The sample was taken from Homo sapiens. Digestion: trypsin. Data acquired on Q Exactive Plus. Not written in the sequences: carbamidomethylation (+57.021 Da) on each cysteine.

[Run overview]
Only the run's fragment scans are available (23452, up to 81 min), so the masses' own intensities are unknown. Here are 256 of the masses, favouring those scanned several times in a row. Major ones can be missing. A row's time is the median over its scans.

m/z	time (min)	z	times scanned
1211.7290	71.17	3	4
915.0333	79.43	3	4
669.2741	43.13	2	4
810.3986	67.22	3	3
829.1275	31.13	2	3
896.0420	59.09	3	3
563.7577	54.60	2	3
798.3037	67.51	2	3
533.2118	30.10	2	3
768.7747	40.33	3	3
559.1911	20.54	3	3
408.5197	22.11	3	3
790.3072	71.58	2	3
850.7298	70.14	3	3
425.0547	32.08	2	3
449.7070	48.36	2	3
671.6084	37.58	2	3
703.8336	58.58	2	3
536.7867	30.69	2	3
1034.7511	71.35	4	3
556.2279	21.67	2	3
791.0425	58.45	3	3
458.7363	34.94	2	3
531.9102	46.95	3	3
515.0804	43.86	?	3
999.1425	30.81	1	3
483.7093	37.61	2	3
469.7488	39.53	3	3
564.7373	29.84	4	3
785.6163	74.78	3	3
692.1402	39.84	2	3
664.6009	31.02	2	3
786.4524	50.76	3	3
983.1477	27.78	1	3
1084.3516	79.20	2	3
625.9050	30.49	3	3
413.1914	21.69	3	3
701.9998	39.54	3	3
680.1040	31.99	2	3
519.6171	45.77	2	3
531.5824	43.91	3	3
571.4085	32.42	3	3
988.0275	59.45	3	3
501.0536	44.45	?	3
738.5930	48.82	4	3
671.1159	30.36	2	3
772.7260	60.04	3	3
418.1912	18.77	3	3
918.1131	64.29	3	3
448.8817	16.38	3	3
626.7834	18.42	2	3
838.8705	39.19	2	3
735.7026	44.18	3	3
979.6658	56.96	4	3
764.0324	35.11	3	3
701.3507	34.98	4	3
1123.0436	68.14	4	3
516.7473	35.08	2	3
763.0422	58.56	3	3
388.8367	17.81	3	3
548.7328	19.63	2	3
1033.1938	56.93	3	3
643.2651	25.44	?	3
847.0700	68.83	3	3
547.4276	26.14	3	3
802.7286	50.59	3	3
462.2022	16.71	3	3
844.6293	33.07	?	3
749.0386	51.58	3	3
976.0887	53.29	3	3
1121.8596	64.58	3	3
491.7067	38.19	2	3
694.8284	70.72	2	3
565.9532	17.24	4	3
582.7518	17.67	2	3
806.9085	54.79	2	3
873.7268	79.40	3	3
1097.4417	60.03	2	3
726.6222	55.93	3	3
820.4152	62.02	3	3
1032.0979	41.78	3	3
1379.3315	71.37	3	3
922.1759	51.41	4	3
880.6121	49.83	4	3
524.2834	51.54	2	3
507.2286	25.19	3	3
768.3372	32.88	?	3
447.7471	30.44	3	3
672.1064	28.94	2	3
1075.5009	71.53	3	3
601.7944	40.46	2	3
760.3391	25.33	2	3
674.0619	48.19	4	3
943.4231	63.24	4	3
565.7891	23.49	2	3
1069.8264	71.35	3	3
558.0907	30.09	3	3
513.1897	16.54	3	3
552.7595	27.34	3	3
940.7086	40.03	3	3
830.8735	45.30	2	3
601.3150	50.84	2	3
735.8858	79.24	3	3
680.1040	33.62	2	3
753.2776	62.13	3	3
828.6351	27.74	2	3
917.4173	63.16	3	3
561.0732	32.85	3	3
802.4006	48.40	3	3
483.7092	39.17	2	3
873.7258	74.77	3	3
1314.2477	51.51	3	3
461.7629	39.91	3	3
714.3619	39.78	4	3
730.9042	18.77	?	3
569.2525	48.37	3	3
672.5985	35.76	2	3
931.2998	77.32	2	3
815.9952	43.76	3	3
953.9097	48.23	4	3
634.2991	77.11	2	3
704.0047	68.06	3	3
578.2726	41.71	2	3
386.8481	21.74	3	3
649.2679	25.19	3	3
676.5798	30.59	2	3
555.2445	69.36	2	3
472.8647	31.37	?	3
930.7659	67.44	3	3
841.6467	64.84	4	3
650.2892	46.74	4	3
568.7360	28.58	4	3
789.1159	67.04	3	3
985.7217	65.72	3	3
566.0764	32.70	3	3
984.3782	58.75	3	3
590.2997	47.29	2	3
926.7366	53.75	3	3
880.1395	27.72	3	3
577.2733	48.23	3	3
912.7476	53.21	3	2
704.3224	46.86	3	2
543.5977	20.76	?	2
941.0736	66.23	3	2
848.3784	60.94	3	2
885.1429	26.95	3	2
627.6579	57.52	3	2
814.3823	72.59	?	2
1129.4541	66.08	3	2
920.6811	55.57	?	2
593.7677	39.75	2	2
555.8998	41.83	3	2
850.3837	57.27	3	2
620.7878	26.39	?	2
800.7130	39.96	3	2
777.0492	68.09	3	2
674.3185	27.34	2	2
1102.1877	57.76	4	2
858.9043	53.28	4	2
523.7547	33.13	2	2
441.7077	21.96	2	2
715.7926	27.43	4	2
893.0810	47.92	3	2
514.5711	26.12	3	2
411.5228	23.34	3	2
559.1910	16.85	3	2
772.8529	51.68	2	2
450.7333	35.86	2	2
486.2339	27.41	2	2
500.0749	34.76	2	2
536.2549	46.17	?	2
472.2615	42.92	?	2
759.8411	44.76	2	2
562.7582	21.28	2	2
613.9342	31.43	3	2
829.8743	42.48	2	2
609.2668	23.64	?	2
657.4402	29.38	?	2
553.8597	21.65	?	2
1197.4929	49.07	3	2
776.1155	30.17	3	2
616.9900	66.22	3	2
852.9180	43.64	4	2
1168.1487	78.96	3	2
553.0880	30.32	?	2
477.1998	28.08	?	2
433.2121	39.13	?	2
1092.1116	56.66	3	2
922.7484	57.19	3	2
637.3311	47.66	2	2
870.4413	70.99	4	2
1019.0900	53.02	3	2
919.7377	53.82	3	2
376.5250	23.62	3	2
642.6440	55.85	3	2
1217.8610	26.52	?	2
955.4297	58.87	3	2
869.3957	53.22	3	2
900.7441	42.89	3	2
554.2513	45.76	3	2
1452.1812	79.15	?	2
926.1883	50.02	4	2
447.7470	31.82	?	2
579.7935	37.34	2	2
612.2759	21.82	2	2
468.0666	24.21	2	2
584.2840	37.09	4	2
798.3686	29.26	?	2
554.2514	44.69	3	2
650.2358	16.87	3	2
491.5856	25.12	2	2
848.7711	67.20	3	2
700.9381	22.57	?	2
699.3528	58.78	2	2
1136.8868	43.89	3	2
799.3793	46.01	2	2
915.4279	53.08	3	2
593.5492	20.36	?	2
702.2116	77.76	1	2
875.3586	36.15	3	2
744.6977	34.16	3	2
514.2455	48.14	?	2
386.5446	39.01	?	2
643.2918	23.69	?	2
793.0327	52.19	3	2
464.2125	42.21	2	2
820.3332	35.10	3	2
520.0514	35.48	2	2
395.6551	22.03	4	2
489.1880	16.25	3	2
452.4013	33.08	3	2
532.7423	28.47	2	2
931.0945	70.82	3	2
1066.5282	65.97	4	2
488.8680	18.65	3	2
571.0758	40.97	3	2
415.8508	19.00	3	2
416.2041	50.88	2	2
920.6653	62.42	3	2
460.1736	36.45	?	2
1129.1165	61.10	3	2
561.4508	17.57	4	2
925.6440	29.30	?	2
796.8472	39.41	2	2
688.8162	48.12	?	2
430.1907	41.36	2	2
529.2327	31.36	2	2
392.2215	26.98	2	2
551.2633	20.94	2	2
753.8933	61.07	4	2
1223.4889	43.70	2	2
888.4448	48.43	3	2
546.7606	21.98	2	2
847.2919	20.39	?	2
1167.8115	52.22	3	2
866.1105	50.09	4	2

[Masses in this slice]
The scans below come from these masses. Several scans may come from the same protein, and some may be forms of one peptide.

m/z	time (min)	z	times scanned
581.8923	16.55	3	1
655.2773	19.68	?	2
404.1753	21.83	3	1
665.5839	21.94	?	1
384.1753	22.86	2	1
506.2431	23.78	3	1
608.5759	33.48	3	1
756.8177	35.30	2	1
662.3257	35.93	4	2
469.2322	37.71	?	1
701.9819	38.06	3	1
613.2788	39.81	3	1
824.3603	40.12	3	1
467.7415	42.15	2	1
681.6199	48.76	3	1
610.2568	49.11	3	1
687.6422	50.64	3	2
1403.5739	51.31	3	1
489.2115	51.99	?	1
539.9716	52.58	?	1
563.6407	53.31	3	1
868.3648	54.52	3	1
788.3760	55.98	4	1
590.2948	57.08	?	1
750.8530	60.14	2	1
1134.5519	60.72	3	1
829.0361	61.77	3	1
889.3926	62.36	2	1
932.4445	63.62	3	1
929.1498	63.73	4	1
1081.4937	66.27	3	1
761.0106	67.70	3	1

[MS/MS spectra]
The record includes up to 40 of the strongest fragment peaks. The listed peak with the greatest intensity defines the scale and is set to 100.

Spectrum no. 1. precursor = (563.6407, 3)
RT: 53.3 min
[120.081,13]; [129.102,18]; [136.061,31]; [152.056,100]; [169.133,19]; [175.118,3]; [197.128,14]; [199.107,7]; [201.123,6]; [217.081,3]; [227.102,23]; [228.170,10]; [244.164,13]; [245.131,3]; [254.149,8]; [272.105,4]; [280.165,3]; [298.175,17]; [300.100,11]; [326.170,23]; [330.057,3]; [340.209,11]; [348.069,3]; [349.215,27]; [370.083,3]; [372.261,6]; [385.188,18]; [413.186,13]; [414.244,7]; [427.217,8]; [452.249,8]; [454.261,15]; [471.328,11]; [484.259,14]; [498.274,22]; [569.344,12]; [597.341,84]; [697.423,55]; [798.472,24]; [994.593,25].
Candidates, best first: {"LS[+79.9663]AMLVPVTPEVKPK": "almost certain"}
From: High mobility group nucleosome-binding domain-containing protein 5 (HMGN5, P82970)
Fragment matches: b6-H3PO4 = 597.341, y6 = 697.423, y6++ = 349.215, y9 = 994.593, y7 = 798.472, PEV internal = 326.170, PE internal = 227.102, b5-H3PO4 = 498.274, VP-CO internal = 169.133, b4-H3PO4 = 385.188, y1-H2O = 129.102, PVT internal = 298.175, VP internal = 197.128, y2 = 244.164, y6-H2O++ = 340.209, y4 = 471.328, VK internal = 228.170, VTPE internal = 427.217, b3-H3PO4 = 254.149, TP internal = 199.107, VT internal = 201.123, y3 = 372.261, PVT-H2O internal = 280.165, S[+79.9663]AM internal = 370.083, ML internal = 245.131

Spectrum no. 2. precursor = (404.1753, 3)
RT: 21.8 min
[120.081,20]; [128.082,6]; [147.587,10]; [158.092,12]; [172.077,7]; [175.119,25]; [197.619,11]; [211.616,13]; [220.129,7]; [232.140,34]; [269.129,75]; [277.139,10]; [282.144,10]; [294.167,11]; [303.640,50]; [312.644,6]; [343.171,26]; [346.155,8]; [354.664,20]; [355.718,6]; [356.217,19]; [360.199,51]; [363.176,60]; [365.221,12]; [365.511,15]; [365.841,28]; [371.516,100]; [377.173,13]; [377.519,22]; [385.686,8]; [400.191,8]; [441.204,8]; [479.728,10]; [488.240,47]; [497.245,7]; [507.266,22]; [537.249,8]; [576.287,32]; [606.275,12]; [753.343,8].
Candidates, best first: {"HRQDS[+79.9663]FQGR": "almost certain"}
From: Phosphatase and actin regulator 3 (PHACTR3, Q96KR7)
Fragment matches: precursor-H3PO4+++ = 371.516, b4++ = 269.129, y3 = 360.199, b5-H3PO4++ = 303.640, y8-H3PO4++ = 488.240, y2 = 232.140, y5-H3PO4 = 576.287, y3-NH3 = 343.171, y1 = 175.119, y4 = 507.266, F immonium = 120.081, b6-H3PO4++ = 377.173, b3++ = 211.616, b5-H3PO4 = 606.275, y1-NH3 = 158.092, b2 = 294.167, b2-NH3 = 277.139, b2++ = 147.587, b7-H3PO4++ = 441.204, b4 = 537.249, RQD internal = 400.191, b6-H3PO4 = 753.343

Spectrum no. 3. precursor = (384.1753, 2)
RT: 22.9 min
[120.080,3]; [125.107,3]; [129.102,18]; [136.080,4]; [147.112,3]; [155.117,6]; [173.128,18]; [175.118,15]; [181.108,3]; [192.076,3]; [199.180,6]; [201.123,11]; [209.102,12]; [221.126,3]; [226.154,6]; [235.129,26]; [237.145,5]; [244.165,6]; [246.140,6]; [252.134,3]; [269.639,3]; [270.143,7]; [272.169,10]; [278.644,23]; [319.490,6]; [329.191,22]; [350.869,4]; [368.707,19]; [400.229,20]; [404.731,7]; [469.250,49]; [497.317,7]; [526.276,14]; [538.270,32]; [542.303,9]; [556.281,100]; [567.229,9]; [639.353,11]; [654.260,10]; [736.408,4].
Candidates, best first: {"LSS[+79.9663]AGPR": "almost certain"}
From: ATPase family AAA domain-containing protein 2 (ATAD2, Q6PL18)
Fragment matches: y6-H3PO4 = 556.281, y5-H3PO4 = 469.250, y5-H3PO4++ = 235.129, y6-H3PO4++ = 278.644, y3 = 329.191, y4 = 400.229, a2 = 173.128, y1 = 175.118, b2 = 201.123, y2 = 272.169, y6 = 654.260, y5 = 567.229, b3-H3PO4 = 270.143

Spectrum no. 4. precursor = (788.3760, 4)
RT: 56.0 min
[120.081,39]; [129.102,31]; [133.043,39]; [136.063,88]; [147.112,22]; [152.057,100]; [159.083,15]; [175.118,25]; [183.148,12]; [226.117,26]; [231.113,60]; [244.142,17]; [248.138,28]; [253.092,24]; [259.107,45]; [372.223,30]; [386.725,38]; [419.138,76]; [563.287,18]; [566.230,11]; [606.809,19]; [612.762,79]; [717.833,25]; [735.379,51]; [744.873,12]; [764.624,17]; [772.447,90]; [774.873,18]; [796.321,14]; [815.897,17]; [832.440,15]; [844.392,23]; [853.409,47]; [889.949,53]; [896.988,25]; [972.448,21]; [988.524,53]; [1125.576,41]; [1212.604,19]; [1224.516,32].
Candidates, best first: {"QFCLQNAQHDPLLT[+79.9663]GVSSSTNPFRPQK": "less likely", "QFCLQNAQHDPLLTGVS[+79.9663]SSTNPFRPQK": "less likely"}
Same sequence; the site is what is uncertain.
From: Guanine nucleotide-binding protein G(I)/G(S)/G(O) subunit gamma-5 (GNG5, P63218) (or a close relative), if the peptide is right
Fragment matches (top candidate): y6 = 772.447, b10-H2O++ = 612.762, b3-NH3 = 419.138, b15-H3PO4++ = 853.409, b2-NH3 = 259.107, F immonium = 120.081, C(cam) immonium = 133.043, y6++ = 386.725, b10-H2O = 1224.516, y1-H2O = 129.102, y3 = 372.223, a2 = 248.138, PQ internal = 226.117, b12-H2O++ = 717.833, HD internal = 253.092, b7-H2O = 844.392, y1 = 147.112, b8-H2O = 972.448, b13-NH3++ = 774.873

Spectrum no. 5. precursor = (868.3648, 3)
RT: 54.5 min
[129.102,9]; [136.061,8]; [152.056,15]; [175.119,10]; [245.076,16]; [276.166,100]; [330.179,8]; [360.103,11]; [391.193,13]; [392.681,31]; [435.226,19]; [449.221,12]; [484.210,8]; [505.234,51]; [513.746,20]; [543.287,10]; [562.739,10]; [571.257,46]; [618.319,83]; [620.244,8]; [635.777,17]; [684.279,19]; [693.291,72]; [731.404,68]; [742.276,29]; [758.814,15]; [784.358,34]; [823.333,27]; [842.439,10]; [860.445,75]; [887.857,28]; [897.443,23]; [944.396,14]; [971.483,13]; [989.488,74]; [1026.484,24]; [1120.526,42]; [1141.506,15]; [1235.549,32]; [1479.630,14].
Candidates, best first: {"KREEGS[+79.9663]DIEDEDMEELLNDTR": "almost certain"}
From: ATP-dependent RNA helicase DDX55 (DDX55, Q8NHQ9)
Fragment matches: y2 = 276.166, y5 = 618.319, y7 = 860.445, y8 = 989.488, b12-H3PO4++ = 693.291, y6 = 731.404, y4 = 505.234, b10-H3PO4++ = 571.257, y9 = 1120.526, b7-H3PO4 = 784.358, y10 = 1235.549, b7-H3PO4++ = 392.681, b12++ = 742.276, b15-H3PO4++ = 887.857, b14-H3PO4++ = 823.333, b9-H3PO4 = 1026.484, b8-H3PO4 = 897.443, b9-H3PO4++ = 513.746, b11-H3PO4++ = 635.777, ED internal = 245.076, b13-H3PO4++ = 758.814, b10-H3PO4 = 1141.506, b16-H3PO4++ = 944.396, y12 = 1479.630, y8-H2O = 971.483, y3 = 391.193, b8-H3PO4++ = 449.221, DED internal = 360.103, y7-H2O = 842.439, y1 = 175.119, b4 = 543.287, b9++ = 562.739, b10++ = 620.244

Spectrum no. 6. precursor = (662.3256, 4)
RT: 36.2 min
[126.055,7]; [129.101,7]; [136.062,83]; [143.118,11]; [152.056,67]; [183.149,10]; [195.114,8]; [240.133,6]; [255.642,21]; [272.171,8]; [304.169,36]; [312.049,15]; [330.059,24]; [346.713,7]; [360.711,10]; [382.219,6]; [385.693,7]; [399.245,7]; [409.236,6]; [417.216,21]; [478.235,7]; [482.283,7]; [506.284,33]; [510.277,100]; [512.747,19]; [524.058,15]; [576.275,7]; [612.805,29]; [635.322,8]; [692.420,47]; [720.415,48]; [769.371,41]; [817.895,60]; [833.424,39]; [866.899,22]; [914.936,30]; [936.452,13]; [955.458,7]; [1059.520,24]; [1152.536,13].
Candidates, best first: {"RPGAQPLPPPPPSQS[+79.9663]PEPTEPHPR": "more likely than not", "RPGAQPLPPPPPS[+79.9663]QSPEPTEPHPR": "less likely"}
Same sequence; the site is what is uncertain.
From: Methyl-CpG-binding domain protein 1 (MBD1, Q9UIS9)
Fragment matches (top candidate): b5 = 510.277, y15-H3PO4++ = 817.895, b7 = 720.415, a7 = 692.420, y14-H3PO4++ = 769.371, y7 = 833.424, b6++ = 304.169, y4 = 506.284, y9 = 1059.520, b5++ = 255.642, y7++ = 417.216, b7++ = 360.711, PP internal = 195.114, y2 = 272.171, y5 = 635.322, a5 = 482.283, b4 = 382.219

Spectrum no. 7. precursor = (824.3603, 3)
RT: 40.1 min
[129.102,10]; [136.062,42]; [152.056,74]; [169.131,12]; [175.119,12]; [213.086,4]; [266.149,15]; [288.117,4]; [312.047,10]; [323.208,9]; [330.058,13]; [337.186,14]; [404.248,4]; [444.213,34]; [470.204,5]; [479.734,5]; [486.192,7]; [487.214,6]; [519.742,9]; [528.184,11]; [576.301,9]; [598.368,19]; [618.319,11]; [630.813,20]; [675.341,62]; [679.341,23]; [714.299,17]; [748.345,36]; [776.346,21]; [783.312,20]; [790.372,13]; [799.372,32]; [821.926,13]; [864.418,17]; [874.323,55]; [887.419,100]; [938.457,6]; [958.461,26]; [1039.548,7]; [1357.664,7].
Candidates, best first: {"RAS[+79.9663]TAFCPPAASSEAPDGPSSTAR": "about even", "RAST[+79.9663]AFCPPAASSEAPDGPSSTAR": "less likely"}
Same sequence; the site is what is uncertain.
From: Membrane-associated phosphatidylinositol transfer protein 1 (PITPNM1, O00562)
Fragment matches (top candidate): y9 = 887.419, y7 = 675.341, b7 = 874.323, y9++ = 444.213, y17++ = 799.372, y10 = 958.461, b7-H3PO4 = 776.346, b6 = 714.299, PPA internal = 266.149, PPAA internal = 337.186, y8 = 790.372, y1 = 175.119, y6 = 618.319, b8++ = 486.192, y10++ = 479.734, PD internal = 213.086, SEA internal = 288.117

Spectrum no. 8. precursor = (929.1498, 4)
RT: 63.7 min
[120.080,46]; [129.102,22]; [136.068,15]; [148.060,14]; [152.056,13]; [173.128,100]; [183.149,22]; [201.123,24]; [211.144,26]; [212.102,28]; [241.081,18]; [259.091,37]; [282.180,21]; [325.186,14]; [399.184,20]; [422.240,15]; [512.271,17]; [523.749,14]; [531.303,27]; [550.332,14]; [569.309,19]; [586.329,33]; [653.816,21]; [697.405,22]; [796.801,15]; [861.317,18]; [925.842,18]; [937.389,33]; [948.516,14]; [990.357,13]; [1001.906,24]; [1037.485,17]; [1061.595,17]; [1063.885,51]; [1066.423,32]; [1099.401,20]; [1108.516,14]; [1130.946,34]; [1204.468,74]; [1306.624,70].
Candidates, best first: unassigned

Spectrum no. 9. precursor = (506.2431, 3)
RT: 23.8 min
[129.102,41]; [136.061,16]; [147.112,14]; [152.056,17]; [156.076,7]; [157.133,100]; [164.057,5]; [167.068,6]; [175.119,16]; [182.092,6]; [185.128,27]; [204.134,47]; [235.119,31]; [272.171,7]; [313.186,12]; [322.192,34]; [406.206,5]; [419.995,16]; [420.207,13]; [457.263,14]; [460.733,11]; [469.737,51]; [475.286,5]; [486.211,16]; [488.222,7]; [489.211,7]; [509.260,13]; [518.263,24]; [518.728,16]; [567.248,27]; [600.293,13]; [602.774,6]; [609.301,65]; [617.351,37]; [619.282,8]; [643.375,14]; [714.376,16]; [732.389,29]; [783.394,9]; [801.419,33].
Candidates, best first: {"ALQAPHS[+79.9663]PSKTDGK": "highly likely"}
From: Pre-B-cell leukemia transcription factor-interacting protein 1 (PBXIP1, Q96AQ6)
Fragment matches: a2 = 157.133, y9-H3PO4++ = 469.737, y2 = 204.134, y1-H2O = 129.102, y8-H3PO4 = 801.419, PH internal = 235.119, y7 = 732.389, y10++ = 567.248, b2 = 185.128, y10-H3PO4++ = 518.263, y7-H2O = 714.376, y9++ = 518.728, y1 = 147.112, y4 = 420.207, b3 = 313.186, y11++ = 602.774

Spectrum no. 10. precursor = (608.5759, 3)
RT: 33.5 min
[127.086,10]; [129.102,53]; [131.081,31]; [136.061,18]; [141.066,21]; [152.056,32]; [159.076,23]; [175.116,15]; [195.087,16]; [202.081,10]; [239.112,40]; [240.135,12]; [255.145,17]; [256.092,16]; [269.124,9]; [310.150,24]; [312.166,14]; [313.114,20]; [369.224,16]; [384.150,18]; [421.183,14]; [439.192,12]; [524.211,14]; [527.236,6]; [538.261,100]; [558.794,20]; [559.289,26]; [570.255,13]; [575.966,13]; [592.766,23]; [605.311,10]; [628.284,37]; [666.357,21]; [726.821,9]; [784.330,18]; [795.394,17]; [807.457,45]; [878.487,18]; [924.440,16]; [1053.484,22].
Candidates, best first: {"GTDS[+79.9663]QAMEEEKPEGHV": "highly likely"}
From: Peptidyl-prolyl cis-trans isomerase FKBP5 (FKBP5, Q13451)
Fragment matches: y5 = 538.261, y11++ = 628.284, a2 = 131.081, y10++ = 592.766, b2 = 159.076, y9 = 1053.484, b2-H2O = 141.066, y6 = 666.357, y14-H3PO4++ = 784.330, y2 = 255.145, y7 = 795.394, y8 = 924.440, b3-H2O = 256.092, GH internal = 195.087, y3 = 312.166, PEGH internal = 421.183, y13-H3PO4++ = 726.821

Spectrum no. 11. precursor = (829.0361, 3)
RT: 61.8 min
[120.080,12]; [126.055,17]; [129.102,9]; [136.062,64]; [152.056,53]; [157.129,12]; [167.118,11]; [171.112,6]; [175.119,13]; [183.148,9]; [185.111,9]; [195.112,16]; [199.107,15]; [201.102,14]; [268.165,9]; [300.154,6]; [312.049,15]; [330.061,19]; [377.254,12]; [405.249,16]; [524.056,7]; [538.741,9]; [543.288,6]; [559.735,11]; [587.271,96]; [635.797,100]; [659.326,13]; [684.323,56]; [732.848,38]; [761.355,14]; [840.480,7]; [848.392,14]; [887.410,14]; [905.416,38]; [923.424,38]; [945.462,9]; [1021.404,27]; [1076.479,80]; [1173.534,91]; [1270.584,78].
Candidates, best first: {"GSSMSS[+79.9663]PPPLPPPPPMSPSWSER": "about even", "GSSMS[+79.9663]SPPPLPPPPPMSPSWSER": "less likely", "GSS[+79.9663]MSSPPPLPPPPPMSPSWSER": "less likely", "GS[+79.9663]SMSSPPPLPPPPPMSPSWSER": "less likely"}
Same sequence; the site is what is uncertain.
From: Isoform 2 of Synaptopodin (SYNPO, Q8N3V7-2)
Fragment matches (top candidate): y11++ = 635.797, y10++ = 587.271, y10 = 1173.534, y9 = 1076.479, y11 = 1270.584, y12++ = 684.323, y13++ = 732.848, b10-H3PO4 = 923.424, b10 = 1021.404, PPPL internal = 405.249, PP internal = 195.112, y6 = 761.355, y7 = 848.392, y1 = 175.119, PP-CO internal = 167.118, y9++ = 538.741

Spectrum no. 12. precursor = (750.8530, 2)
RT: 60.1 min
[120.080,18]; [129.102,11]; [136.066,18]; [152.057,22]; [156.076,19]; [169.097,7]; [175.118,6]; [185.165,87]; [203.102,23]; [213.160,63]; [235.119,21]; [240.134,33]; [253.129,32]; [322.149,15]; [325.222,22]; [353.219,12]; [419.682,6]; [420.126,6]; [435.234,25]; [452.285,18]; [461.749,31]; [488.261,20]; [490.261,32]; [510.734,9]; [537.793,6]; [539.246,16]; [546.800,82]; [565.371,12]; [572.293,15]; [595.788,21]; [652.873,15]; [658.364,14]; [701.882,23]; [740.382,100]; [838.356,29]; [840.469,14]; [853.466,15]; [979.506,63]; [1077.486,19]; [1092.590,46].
Candidates, best first: unassigned

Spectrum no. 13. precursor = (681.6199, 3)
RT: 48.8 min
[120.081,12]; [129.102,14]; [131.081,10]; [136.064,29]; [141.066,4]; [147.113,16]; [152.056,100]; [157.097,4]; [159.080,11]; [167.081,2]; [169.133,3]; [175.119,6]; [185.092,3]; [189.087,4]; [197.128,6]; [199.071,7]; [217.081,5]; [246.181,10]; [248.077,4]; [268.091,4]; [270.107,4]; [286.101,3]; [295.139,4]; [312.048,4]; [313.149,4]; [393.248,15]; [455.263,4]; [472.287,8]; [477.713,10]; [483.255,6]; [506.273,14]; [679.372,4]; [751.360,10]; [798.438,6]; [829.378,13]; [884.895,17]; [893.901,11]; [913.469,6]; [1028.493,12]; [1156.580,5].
Candidates, best first: {"ASES[+79.9663]SSEEKDDYEIFVK": "about even", "ASESS[+79.9663]SEEKDDYEIFVK": "about even", "ASESSS[+79.9663]EEKDDYEIFVK": "less likely"}
Same sequence; the site is what is uncertain.
From: Protein SON (SON, P18583)
Fragment matches (top candidate): y1 = 147.113, y3 = 393.248, y1-H2O = 129.102, y14-H3PO4++ = 829.378, F immonium = 120.081, y8 = 1028.493, y15-H3PO4++ = 893.901, y2 = 246.181, a2 = 131.081, y12++ = 751.360, y6 = 798.438, y7 = 913.469, y3++ = 197.128, y9 = 1156.580, b2-H2O = 141.066, b3-H2O = 270.107

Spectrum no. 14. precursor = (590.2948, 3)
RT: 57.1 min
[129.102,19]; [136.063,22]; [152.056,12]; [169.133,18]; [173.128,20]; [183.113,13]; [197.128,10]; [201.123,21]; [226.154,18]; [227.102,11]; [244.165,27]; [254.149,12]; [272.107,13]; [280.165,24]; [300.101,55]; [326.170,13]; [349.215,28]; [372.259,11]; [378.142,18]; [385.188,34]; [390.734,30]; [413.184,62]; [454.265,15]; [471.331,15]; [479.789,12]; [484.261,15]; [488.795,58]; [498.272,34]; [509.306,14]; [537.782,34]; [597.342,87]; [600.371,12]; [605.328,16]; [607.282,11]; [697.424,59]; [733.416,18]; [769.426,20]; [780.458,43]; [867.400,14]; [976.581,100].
Compared with scan 1, this peptide measures about 79.96 Da heavier. The peaks in common include scan 1's y2, y3, y4, y6 and y6++.
Candidates, best first: {"LS[+79.9663]AMLVPVT[+79.9663]PEVKPK": "almost certain"}
From: High mobility group nucleosome-binding domain-containing protein 5 (HMGN5, P82970)
Fragment matches: y9-H3PO4 = 976.581, b6-H3PO4 = 597.342, y6 = 697.424, y9-H3PO4++ = 488.795, y7-H3PO4 = 780.458, b5-H3PO4 = 498.272, b4-H3PO4 = 385.188, y9++ = 537.782, y7-H3PO4++ = 390.734, y6++ = 349.215, y2 = 244.165, y1-H2O = 129.102, y2-H2O = 226.154, PVT[+79.9663] internal = 378.142, VP-CO internal = 169.133, PEVK internal = 454.265, y4 = 471.331, PEV internal = 326.170, b2-H3PO4 = 183.113, y5 = 600.371, b3-H3PO4 = 254.149, y3 = 372.259, PE internal = 227.102, VP internal = 197.128

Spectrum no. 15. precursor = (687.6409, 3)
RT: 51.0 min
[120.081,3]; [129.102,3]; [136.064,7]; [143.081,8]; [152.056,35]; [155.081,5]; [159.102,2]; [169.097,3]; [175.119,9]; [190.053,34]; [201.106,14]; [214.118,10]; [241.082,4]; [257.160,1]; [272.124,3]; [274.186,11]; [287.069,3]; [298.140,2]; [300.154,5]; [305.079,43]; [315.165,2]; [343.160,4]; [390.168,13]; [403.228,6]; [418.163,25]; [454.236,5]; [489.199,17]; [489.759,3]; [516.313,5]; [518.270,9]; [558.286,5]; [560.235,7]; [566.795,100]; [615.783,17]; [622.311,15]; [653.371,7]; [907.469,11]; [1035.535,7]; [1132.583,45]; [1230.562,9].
Candidates, best first: {"[+42.0106]-M[+15.9949]DLAAAAEPGAGS[+79.9663]QHLEVR": "almost certain"}
From: DNA replication licensing factor MCM6 (MCM6, Q14566)
Fragment matches: y11-H3PO4++ = 566.795, y11-H3PO4 = 1132.583, b2 = 305.079, b1 = 190.053, b3 = 418.163, y11++ = 615.783, b4 = 489.199, a3 = 390.168, y8-H3PO4 = 907.469, y2 = 274.186, AAA internal = 214.118, y10-H3PO4++ = 518.270, y11 = 1230.562, y1 = 175.119, AA internal = 143.081, b5 = 560.235, y10-H3PO4 = 1035.535, y5 = 653.371, y3 = 403.228, y4 = 516.313, DLA internal = 300.154, y8-H3PO4++ = 454.236, PG internal = 155.081, AAAE internal = 343.160, b2-CH4SO = 241.082, y9-H3PO4++ = 489.759, b2-H2O = 287.069, AAE internal = 272.124, AEP internal = 298.140, y2-NH3 = 257.160

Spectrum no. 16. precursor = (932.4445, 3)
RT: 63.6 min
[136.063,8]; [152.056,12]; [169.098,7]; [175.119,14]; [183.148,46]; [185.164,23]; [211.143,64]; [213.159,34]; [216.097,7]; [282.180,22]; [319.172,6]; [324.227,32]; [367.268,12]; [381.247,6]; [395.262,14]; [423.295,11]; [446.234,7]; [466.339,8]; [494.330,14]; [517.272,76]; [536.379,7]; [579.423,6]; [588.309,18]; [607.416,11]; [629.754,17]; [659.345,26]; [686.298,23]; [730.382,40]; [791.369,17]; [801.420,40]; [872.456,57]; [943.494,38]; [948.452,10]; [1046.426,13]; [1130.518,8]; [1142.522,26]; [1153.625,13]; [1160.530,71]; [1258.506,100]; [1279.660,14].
Candidates, best first: {"VLNTSSLESATDEAGS[+79.9663]PLAAAAAAAAAER": "more likely than not", "VLNTS[+79.9663]SLESATDEAGSPLAAAAAAAAAER": "less likely", "VLNTSS[+79.9663]LESATDEAGSPLAAAAAAAAAER": "less likely"}
Same sequence; the site is what is uncertain.
From: Neurobeachin-like protein 2 (NBEAL2, Q6ZNJ1), if the peptide is right
Fragment matches (top candidate): y5 = 517.272, PL internal = 211.143, y10 = 872.456, PL-CO internal = 183.148, y9 = 801.420, y8 = 730.382, y11 = 943.494, b2 = 213.159, y7 = 659.345, a2 = 185.164, PLA internal = 282.180, y6 = 588.309, y1 = 175.119, y13 = 1153.625, y4 = 446.234, NT internal = 216.097

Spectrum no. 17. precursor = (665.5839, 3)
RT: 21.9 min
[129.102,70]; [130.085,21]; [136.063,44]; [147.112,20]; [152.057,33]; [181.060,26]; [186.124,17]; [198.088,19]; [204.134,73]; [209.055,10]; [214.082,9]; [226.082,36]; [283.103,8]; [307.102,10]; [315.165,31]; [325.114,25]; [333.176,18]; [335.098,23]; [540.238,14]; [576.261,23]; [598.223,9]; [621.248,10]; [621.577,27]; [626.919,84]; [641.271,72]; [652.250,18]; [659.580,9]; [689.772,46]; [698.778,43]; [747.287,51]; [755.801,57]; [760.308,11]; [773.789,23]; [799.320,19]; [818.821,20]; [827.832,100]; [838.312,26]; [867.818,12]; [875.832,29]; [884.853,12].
Candidates, best first: {"QNGSNDSDRYS[+79.9663]DNEEGK": "more likely than not", "QNGSNDS[+79.9663]DRYSDNEEGK": "less likely"}
Same sequence; the site is what is uncertain.
From: Lamina-associated polypeptide 2, isoform alpha (TMPO, P42166)
Fragment matches (top candidate): y15-H3PO4++ = 827.832, y2 = 204.134, y11-H3PO4++ = 641.271, y1-H2O = 129.102, y13-H3PO4++ = 755.801, y12-H3PO4++ = 698.778, b2-NH3 = 226.082, y3-H2O = 315.165, b16-H3PO4++ = 875.832, y5 = 576.261, y1-NH3 = 130.085, y1 = 147.112, y14-H3PO4++ = 799.320, y3 = 333.176, y2-H2O = 186.124, y9-H3PO4++ = 540.238, y16-H3PO4++ = 884.853, y15-H2O++ = 867.818, y7-H3PO4 = 760.308, b6-H2O = 598.223, precursor-H2O+++ = 659.580, b3-NH3 = 283.103

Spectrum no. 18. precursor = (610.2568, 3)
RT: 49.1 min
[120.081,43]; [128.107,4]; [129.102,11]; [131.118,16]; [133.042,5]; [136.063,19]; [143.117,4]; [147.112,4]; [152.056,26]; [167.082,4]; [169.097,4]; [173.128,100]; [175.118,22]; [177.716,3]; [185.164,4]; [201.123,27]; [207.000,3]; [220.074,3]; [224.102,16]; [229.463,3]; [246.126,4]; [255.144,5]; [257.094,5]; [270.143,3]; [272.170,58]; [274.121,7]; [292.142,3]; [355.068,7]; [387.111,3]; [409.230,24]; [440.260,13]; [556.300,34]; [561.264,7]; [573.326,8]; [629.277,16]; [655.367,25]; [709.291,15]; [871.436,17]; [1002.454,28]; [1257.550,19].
Candidates, best first: {"SILCSDS[+79.9663]DSEVFHPR": "about even", "SILCS[+79.9663]DSDSEVFHPR": "about even"}
Same sequence; the site is what is uncertain.
From: Uncharacterized protein KIAA0232 (KIAA0232, Q92628)
Fragment matches (top candidate): a2 = 173.128, y2 = 272.170, F immonium = 120.081, y4 = 556.300, b2 = 201.123, y5 = 655.367, y3 = 409.230, y1 = 175.118, y11-H3PO4 = 1257.550, y7 = 871.436, y11-H3PO4++ = 629.277, y12-H3PO4++ = 709.291, b5 = 561.264, LC internal = 274.121, C(cam) immonium = 133.042, y2-NH3 = 255.144, LC-CO internal = 246.126, y4-NH3++ = 270.143

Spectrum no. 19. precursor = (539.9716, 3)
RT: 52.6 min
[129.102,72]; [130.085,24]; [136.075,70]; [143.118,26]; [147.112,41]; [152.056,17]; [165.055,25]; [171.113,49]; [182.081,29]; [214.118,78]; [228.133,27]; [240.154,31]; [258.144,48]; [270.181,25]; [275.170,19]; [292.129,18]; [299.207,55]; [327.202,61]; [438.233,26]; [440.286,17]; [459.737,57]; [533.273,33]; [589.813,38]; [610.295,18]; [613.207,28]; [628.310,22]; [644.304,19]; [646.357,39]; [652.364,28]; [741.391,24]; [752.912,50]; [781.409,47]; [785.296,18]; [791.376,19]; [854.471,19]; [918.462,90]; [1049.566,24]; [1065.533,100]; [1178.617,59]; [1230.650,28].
Candidates, best first: {"IINVLAAVKS[+79.9663]VGEPK": "highly likely"}
From: Meiosis-specific with OB domain-containing protein (MEIOB, Q8N635)
Fragment matches: y10 = 1065.533, y1-H2O = 129.102, INV internal = 327.202, y11 = 1178.617, AVK internal = 299.207, y14++ = 752.912, y1 = 147.112, y11++ = 589.813, y10++ = 533.273, y1-NH3 = 130.085, b4 = 440.286

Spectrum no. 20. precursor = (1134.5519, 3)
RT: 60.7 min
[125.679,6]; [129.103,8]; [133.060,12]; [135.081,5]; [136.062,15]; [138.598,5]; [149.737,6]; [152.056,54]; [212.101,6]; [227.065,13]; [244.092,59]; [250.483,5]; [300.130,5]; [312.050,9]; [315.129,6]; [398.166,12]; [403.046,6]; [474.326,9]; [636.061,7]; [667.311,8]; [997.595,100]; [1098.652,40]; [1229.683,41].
Candidates, best first: {"DQATENTS[+79.9663]PLNTPHTSANLVMTPQGQLLTLK as its M+1 isotope": "less likely", "DQATENTSPLNT[+79.9663]PHTSANLVMTPQGQLLTLK as its M+1 isotope": "less likely", "DQATENTSPLNTPHTS[+79.9663]ANLVMTPQGQLLTLK as its M+1 isotope": "less likely"}
Same sequence; the site is what is uncertain.
From: MAX gene-associated protein (MGA, Q8IWI9), if the peptide is right
Fragment matches (top candidate): y9 = 997.595, b2 = 244.092, y11 = 1229.683, y10 = 1098.652, b2-NH3 = 227.065, b4-H2O = 398.166, y4 = 474.326, y1-H2O = 129.103, b3 = 315.129

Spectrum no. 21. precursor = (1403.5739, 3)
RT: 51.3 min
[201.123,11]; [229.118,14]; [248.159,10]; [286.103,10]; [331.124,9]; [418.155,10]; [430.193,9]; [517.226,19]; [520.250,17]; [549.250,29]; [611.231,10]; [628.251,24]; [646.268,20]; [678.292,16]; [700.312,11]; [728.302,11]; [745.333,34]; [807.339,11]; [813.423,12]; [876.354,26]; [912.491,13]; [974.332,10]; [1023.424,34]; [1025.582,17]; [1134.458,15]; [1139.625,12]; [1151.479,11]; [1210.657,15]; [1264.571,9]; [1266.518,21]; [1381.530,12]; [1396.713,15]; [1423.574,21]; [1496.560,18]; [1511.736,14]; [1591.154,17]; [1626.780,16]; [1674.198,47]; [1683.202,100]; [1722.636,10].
Candidates, best first: {"VESSENVPSPTHPPVVINAADDDEDDDDQFS[+79.9663]EEGDETK": "highly likely"}
From: Zinc finger CCCH domain-containing protein 11A (ZC3H11A, O75152)
Fragment matches: b7 = 745.333, y9-H3PO4 = 1023.424, y5 = 549.250, y8-H3PO4 = 876.354, b6-H2O = 628.251, y11-H3PO4 = 1266.518, b6 = 646.268, y13-H3PO4 = 1496.560, PSPTH internal = 520.250, y6 = 678.292, b2 = 229.118, y12-H3PO4 = 1381.530, y10-H3PO4 = 1151.479, b7-NH3 = 728.302, a2 = 201.123, y7 = 807.339, y2 = 248.159, y8 = 974.332, SSEN internal = 418.155, SEN internal = 331.124, b12 = 1264.571, SENV internal = 430.193

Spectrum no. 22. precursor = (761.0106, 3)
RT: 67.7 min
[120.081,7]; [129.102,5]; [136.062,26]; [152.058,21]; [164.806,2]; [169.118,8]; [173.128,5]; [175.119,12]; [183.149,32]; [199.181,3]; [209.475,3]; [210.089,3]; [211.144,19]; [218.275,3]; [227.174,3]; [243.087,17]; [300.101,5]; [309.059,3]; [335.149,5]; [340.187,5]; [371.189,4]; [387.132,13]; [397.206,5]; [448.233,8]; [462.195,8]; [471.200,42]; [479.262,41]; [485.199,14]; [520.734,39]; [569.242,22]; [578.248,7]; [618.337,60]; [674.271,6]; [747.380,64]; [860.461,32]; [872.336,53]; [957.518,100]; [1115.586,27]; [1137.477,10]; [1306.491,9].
Candidates, best first: {"[-17.0265]-QGMSMRES[+79.9663]PVSAPLEGLICR": "almost certain"}
From: Nuclear receptor corepressor 1 (NCOR1, O75376)
Fragment matches: y8 = 957.518, y6 = 747.380, y5 = 618.337, b8-H3PO4 = 872.336, y8++ = 479.262, y7 = 860.461, PL-CO internal = 183.149, y10 = 1115.586, PL internal = 211.144, b9-H3PO4++ = 485.199, b4 = 387.132, y1 = 175.119, b12-H2O = 1306.491, y3 = 448.233, b11-H3PO4++ = 578.248, b6 = 674.271, y2 = 335.149, b3 = 300.101, PLEG internal = 397.206, PLE internal = 340.187, LI internal = 227.174, LI-CO internal = 199.181

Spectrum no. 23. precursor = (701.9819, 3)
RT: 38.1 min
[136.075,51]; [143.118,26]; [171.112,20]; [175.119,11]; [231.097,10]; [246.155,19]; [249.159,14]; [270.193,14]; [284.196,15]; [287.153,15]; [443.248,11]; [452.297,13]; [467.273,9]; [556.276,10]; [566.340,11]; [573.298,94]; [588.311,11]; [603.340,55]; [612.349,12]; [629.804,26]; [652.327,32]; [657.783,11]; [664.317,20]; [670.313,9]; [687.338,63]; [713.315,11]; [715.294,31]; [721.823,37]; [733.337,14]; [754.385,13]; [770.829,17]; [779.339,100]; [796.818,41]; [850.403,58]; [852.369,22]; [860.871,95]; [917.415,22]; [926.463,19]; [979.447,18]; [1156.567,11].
Candidates, best first: {"RIS[+79.9663]QVSSGETEYNPTEAR": "almost certain"}
From: Neurobeachin-like protein 2 (NBEAL2, Q6ZNJ1)
Fragment matches: y5 = 573.298, y6 = 687.338, y7 = 850.403, Y immonium = 136.075, b5 = 664.317, y2 = 246.155, b9-H3PO4 = 926.463, y8 = 979.447, y5++ = 287.153, b6-H2O = 733.337, b2 = 270.193, b5-H3PO4 = 566.340, y1 = 175.119, b11-H3PO4 = 1156.567, y5-NH3 = 556.276, ET internal = 231.097, b4-H3PO4 = 467.273, y6-NH3 = 670.313

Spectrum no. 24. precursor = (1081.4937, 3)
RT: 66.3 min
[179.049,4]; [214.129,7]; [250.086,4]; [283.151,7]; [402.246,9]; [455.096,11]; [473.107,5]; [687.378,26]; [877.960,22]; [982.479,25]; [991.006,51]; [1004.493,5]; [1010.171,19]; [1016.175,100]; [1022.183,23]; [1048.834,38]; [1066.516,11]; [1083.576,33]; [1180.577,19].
Candidates, best first: {"RGS[+79.9663]MNNELLS[+79.9663]PEFGPVRDPLADGVEGLGR": "highly likely"}
From: Membrane-associated phosphatidylinositol transfer protein 1 (PITPNM1, O00562)
Fragment matches: y19++ = 991.006, precursor-H3PO4+++ = 1048.834, y11 = 1083.576, y7 = 687.378, y17++ = 877.960, y4 = 402.246, b2 = 214.129, b3-H3PO4 = 283.151

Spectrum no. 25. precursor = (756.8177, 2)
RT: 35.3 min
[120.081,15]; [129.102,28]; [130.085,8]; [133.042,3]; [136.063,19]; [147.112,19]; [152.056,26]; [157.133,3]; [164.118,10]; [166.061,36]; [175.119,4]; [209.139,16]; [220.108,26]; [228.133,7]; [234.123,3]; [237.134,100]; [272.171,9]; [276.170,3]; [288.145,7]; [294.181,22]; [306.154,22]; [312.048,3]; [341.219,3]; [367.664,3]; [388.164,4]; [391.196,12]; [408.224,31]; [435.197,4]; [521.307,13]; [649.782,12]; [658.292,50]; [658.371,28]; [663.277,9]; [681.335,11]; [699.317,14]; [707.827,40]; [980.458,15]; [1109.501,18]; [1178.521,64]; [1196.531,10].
Candidates, best first: {"VHS[+79.9663]ENNACINFK": "almost certain"}
From: Cyclin-dependent kinase 14 (CDK14, O94921)
Fragment matches: b2 = 237.134, y10-H3PO4 = 1178.521, y11-H3PO4++ = 658.292, precursor-H3PO4++ = 707.827, y3 = 408.224, y1-H2O = 129.102, y2 = 294.181, b3-H3PO4 = 306.154, y1 = 147.112, y9 = 1109.501, a2 = 209.139, F immonium = 120.081, y8 = 980.458, y4 = 521.307, y3-NH3 = 391.196, y5 = 681.335, b6-H3PO4 = 663.277, y1-NH3 = 130.085, IN internal = 228.133, CIN internal = 388.164, b4-H3PO4 = 435.197, C(cam) immonium = 133.042, y2-H2O = 276.170, b7-H3PO4++ = 367.664

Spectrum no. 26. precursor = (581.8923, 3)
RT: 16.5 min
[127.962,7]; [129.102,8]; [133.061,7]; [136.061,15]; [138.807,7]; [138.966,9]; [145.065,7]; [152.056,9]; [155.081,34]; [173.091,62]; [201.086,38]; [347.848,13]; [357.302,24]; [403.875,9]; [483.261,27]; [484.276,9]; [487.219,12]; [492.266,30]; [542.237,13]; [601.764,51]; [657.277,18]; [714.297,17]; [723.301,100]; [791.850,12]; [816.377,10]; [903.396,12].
Candidates, best first: {"AEDQT[+79.9663]ESSCESHRK": "less likely", "AEDQTES[+79.9663]SCESHRK": "less likely", "AEDQTESS[+79.9663]CESHRK": "less likely"}
Same sequence; the site is what is uncertain.
From: Multiple myeloma tumor-associated protein 2 (MMTAG2, Q9BU76)
Fragment matches (top candidate): y12-H3PO4++ = 723.301, a2 = 173.091, y10-H3PO4++ = 601.764, b2 = 201.086, y8-NH3++ = 487.219, y7 = 903.396, y6 = 816.377, y1-H2O = 129.102

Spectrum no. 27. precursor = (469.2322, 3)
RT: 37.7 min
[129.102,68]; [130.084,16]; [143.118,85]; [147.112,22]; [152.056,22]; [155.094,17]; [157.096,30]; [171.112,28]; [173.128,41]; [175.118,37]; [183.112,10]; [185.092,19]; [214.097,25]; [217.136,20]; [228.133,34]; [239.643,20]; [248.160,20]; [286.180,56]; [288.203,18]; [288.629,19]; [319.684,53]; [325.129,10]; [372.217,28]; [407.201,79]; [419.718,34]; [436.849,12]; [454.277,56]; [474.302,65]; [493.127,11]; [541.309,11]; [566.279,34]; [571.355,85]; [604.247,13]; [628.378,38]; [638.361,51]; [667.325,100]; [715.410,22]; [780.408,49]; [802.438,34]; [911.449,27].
Candidates, best first: {"HTS[+79.9663]VVSSGPSVLR": "more likely than not", "HT[+79.9663]SVVSSGPSVLR": "less likely"}
Same sequence; the site is what is uncertain.
From: Nuclear receptor corepressor 1 (NCOR1, O75376)
Fragment matches (top candidate): y5 = 571.355, b4-H3PO4 = 407.201, y4 = 474.302, y5++ = 286.180, y6 = 628.378, y1 = 175.118, y8 = 802.438, y7 = 715.410, y2 = 288.203, b5 = 604.247

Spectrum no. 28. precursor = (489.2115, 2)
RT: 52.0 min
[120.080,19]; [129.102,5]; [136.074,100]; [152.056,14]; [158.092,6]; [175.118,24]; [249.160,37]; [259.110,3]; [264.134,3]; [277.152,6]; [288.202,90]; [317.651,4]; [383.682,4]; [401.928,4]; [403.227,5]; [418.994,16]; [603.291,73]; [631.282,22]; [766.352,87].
Candidates, best first: {"LYS[+79.9663]MDLR": "highly likely"}
From: Chromobox protein homolog 7 (CBX7, O95931)
Fragment matches: Y immonium = 136.074, y2 = 288.202, y6-H3PO4 = 766.352, y5-H3PO4 = 603.291, a2 = 249.160, y1 = 175.118, b2 = 277.152, y1-NH3 = 158.092, y3 = 403.227, y6-H3PO4++ = 383.682

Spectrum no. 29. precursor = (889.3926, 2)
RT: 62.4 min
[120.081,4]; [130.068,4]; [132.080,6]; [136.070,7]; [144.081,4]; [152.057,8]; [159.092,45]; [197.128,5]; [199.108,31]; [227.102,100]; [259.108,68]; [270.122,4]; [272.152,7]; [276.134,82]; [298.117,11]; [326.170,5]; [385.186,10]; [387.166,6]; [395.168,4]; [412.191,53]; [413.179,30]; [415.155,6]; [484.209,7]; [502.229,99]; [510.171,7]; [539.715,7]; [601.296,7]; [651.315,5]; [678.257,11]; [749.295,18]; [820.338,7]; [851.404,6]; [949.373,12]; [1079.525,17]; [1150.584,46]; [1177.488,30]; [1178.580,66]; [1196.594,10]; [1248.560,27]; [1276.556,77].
Candidates, best first: {"DRAS[+79.9663]PAAAEEVVPEWA": "almost certain"}
From: Isoform 2 of Synaptopodin (SYNPO, Q8N3V7-2) (or a close relative)
Fragment matches: PE internal = 227.102, y4 = 502.229, y2 = 276.134, b12 = 1276.556, b12-H3PO4 = 1178.580, b4-H3PO4 = 412.191, W immonium = 159.092, PE-CO internal = 199.108, PEW internal = 413.179, b11 = 1177.488, a12 = 1248.560, b7 = 749.295, b11-H3PO4 = 1079.525, b9 = 949.373, b6 = 678.257, b10++ = 539.715, y5 = 601.296, b4 = 510.171, b8 = 820.338, b9-H3PO4 = 851.404, y3-H2O = 387.166, VP internal = 197.128, b7-H3PO4 = 651.315, VPE internal = 326.170, PEW-H2O internal = 395.168

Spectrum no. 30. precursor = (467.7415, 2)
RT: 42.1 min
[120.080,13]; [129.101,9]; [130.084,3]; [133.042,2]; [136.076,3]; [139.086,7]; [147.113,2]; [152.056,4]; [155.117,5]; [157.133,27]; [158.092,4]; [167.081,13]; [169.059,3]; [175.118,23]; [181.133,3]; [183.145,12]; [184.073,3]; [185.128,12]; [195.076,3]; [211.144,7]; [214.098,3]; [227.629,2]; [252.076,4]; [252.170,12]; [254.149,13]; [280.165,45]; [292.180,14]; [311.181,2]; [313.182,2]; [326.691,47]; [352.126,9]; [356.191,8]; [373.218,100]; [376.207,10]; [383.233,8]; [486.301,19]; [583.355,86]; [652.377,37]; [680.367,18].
Candidates, best first: {"ALS[+79.9663]PLPTR": "almost certain"}
From: Pleckstrin homology-like domain family B member 1 (PHLDB1, Q86UU1)
Fragment matches: y3 = 373.218, y5 = 583.355, y6-H3PO4++ = 326.691, y6-H3PO4 = 652.377, a2 = 157.133, y1 = 175.118, y4 = 486.301, y5++ = 292.180, b3-H3PO4 = 254.149, b2 = 185.128, b3 = 352.126, y3-NH3 = 356.191, y7-H3PO4++ = 383.233, PL internal = 211.144, y1-NH3 = 158.092

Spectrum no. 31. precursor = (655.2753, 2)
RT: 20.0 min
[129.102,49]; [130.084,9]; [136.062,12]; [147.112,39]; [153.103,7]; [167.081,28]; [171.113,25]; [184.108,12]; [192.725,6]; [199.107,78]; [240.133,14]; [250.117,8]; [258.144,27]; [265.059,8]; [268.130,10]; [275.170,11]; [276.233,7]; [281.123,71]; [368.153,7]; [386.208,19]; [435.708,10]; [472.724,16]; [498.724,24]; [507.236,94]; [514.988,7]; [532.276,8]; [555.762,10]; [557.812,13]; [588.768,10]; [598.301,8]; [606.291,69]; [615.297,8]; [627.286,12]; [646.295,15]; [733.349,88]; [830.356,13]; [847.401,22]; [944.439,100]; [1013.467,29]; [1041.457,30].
Candidates, best first: {"TPS[+79.9663]PNSNEQQK": "almost certain"}
From: Differentially expressed in FDCP 6 homolog (DEF6, Q9H4E7)
Fragment matches: y8 = 944.439, y9-H3PO4++ = 507.236, y6 = 733.349, b2 = 199.107, precursor-H3PO4++ = 606.291, y1-H2O = 129.102, y1 = 147.112, y9-H3PO4 = 1013.467, y2-NH3 = 258.144, a2 = 171.113, y8++ = 472.724, y7-NH3 = 830.356, y2 = 275.170, b3-H3PO4 = 268.130, y10-H3PO4++ = 555.762, y1-NH3 = 130.084, y4 = 532.276, PS[+79.9663] internal = 265.059

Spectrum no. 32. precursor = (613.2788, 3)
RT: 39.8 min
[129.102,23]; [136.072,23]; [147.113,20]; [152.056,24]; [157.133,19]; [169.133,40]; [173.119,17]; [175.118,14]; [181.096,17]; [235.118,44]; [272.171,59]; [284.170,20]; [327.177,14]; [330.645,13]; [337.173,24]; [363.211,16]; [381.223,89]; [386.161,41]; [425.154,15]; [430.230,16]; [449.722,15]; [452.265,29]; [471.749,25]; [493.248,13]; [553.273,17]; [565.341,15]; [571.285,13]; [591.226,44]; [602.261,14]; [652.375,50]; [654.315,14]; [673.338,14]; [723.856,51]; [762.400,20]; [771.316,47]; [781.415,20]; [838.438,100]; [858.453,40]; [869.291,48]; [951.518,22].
Candidates, best first: {"TRS[+79.9663]PS[+79.9663]PTLGESLAPHK": "highly likely", "T[+79.9663]RSPS[+79.9663]PTLGESLAPHK": "less likely"}
Same sequence; the site is what is uncertain.
From: Pleckstrin homology-like domain family B member 1 (PHLDB1, Q86UU1)
Fragment matches (top candidate): y8 = 838.438, y3 = 381.223, y6 = 652.375, b7-H2O = 869.291, b5-H3PO4 = 591.226, PH internal = 235.118, y4 = 452.265, y1-H2O = 129.102, y9 = 951.518, y2 = 284.170, y7 = 781.415, y1 = 147.113, y3-H2O = 363.211, y5 = 565.341, b3 = 425.154, b3-H3PO4 = 327.177

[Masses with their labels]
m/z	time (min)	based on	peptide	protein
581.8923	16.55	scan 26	AEDQT[+79.9663]ESSCESHRK (site uncertain)	MMTAG2
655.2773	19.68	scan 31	TPS[+79.9663]PNSNEQQK	DEF6
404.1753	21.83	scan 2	HRQDS[+79.9663]FQGR	PHACTR3
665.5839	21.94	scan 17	QNGSNDSDRYS[+79.9663]DNEEGK (site uncertain)	TMPO
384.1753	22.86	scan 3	LSS[+79.9663]AGPR	ATAD2
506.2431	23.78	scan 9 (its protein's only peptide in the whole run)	ALQAPHS[+79.9663]PSKTDGK	PBXIP1 (rests on one peptide)
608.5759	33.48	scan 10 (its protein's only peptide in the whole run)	GTDS[+79.9663]QAMEEEKPEGHV	FKBP5 (rests on one peptide)
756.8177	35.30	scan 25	VHS[+79.9663]ENNACINFK	CDK14
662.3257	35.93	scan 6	RPGAQPLPPPPPSQS[+79.9663]PEPTEPHPR (site uncertain)	MBD1
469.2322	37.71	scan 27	HTS[+79.9663]VVSSGPSVLR (site uncertain)	NCOR1
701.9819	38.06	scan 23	RIS[+79.9663]QVSSGETEYNPTEAR	NBEAL2
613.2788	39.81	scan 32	TRS[+79.9663]PS[+79.9663]PTLGESLAPHK (site uncertain)	PHLDB1
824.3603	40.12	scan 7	RAS[+79.9663]TAFCPPAASSEAPDGPSSTAR (site uncertain)	PITPNM1
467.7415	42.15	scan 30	ALS[+79.9663]PLPTR	PHLDB1
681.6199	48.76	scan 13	ASES[+79.9663]SSEEKDDYEIFVK (site uncertain)	SON
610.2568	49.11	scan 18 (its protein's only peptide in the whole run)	SILCSDS[+79.9663]DSEVFHPR (site uncertain)	KIAA0232 (rests on one peptide)
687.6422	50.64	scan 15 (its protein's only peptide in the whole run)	[+42.0106]-M[+15.9949]DLAAAAEPGAGS[+79.9663]QHLEVR	MCM6 (rests on one peptide)
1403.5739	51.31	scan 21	VESSENVPSPTHPPVVINAADDDEDDDDQFS[+79.9663]EEGDETK	ZC3H11A
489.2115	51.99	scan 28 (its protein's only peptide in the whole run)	LYS[+79.9663]MDLR	CBX7 (rests on one peptide)
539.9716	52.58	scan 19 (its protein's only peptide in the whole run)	IINVLAAVKS[+79.9663]VGEPK	MEIOB (rests on one peptide)
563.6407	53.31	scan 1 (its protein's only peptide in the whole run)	LS[+79.9663]AMLVPVTPEVKPK	HMGN5 (rests on one peptide)
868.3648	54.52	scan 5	KREEGS[+79.9663]DIEDEDMEELLNDTR	DDX55
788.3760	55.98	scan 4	QFCLQNAQHDPLLT[+79.9663]GVSSSTNPFRPQK (only a guess)	GNG5 (or a close relative), if the peptide is right
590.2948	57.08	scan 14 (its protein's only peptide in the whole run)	LS[+79.9663]AMLVPVT[+79.9663]PEVKPK	HMGN5 (rests on one peptide)
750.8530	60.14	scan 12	unknown	-
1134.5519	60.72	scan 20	DQATENTS[+79.9663]PLNTPHTSANLVMTPQGQLLTLK as its M+1 isotope (only a guess)	MGA, if the peptide is right
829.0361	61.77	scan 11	GSSMSS[+79.9663]PPPLPPPPPMSPSWSER (site uncertain)	SYNPO
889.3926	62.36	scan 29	DRAS[+79.9663]PAAAEEVVPEWA	SYNPO (or a close relative)
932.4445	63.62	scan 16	VLNTSSLESATDEAGS[+79.9663]PLAAAAAAAAAER (uncertain)	NBEAL2, if the peptide is right
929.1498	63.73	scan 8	unknown	-
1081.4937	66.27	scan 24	RGS[+79.9663]MNNELLS[+79.9663]PEFGPVRDPLADGVEGLGR	PITPNM1
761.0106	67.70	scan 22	[-17.0265]-QGMSMRES[+79.9663]PVSAPLEGLICR	NCOR1

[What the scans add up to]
- Scans 7 and 24: 2 peptides of Membrane-associated phosphatidylinositol transfer protein 1 (PITPNM1, O00562). These scans cover residues 591-619 and 662-685 of its 1244 residues.
- Scans 11 and 29: 2 peptides of Isoform 2 of Synaptopodin (SYNPO, Q8N3V7-2). These scans cover residues 438-453 and 713-735 of its 903 residues. 1 of the peptides could also come from a close relative.
- Scans 22 and 27: 2 peptides of Nuclear receptor corepressor 1 (NCOR1, O75376). These scans cover residues 1256-1275 and 1448-1460 of its 2440 residues.
- Scans 30 and 32: 2 peptides of Pleckstrin homology-like domain family B member 1 (PHLDB1, Q86UU1). These scans cover residues 468-475 and 516-531 of its 1377 residues.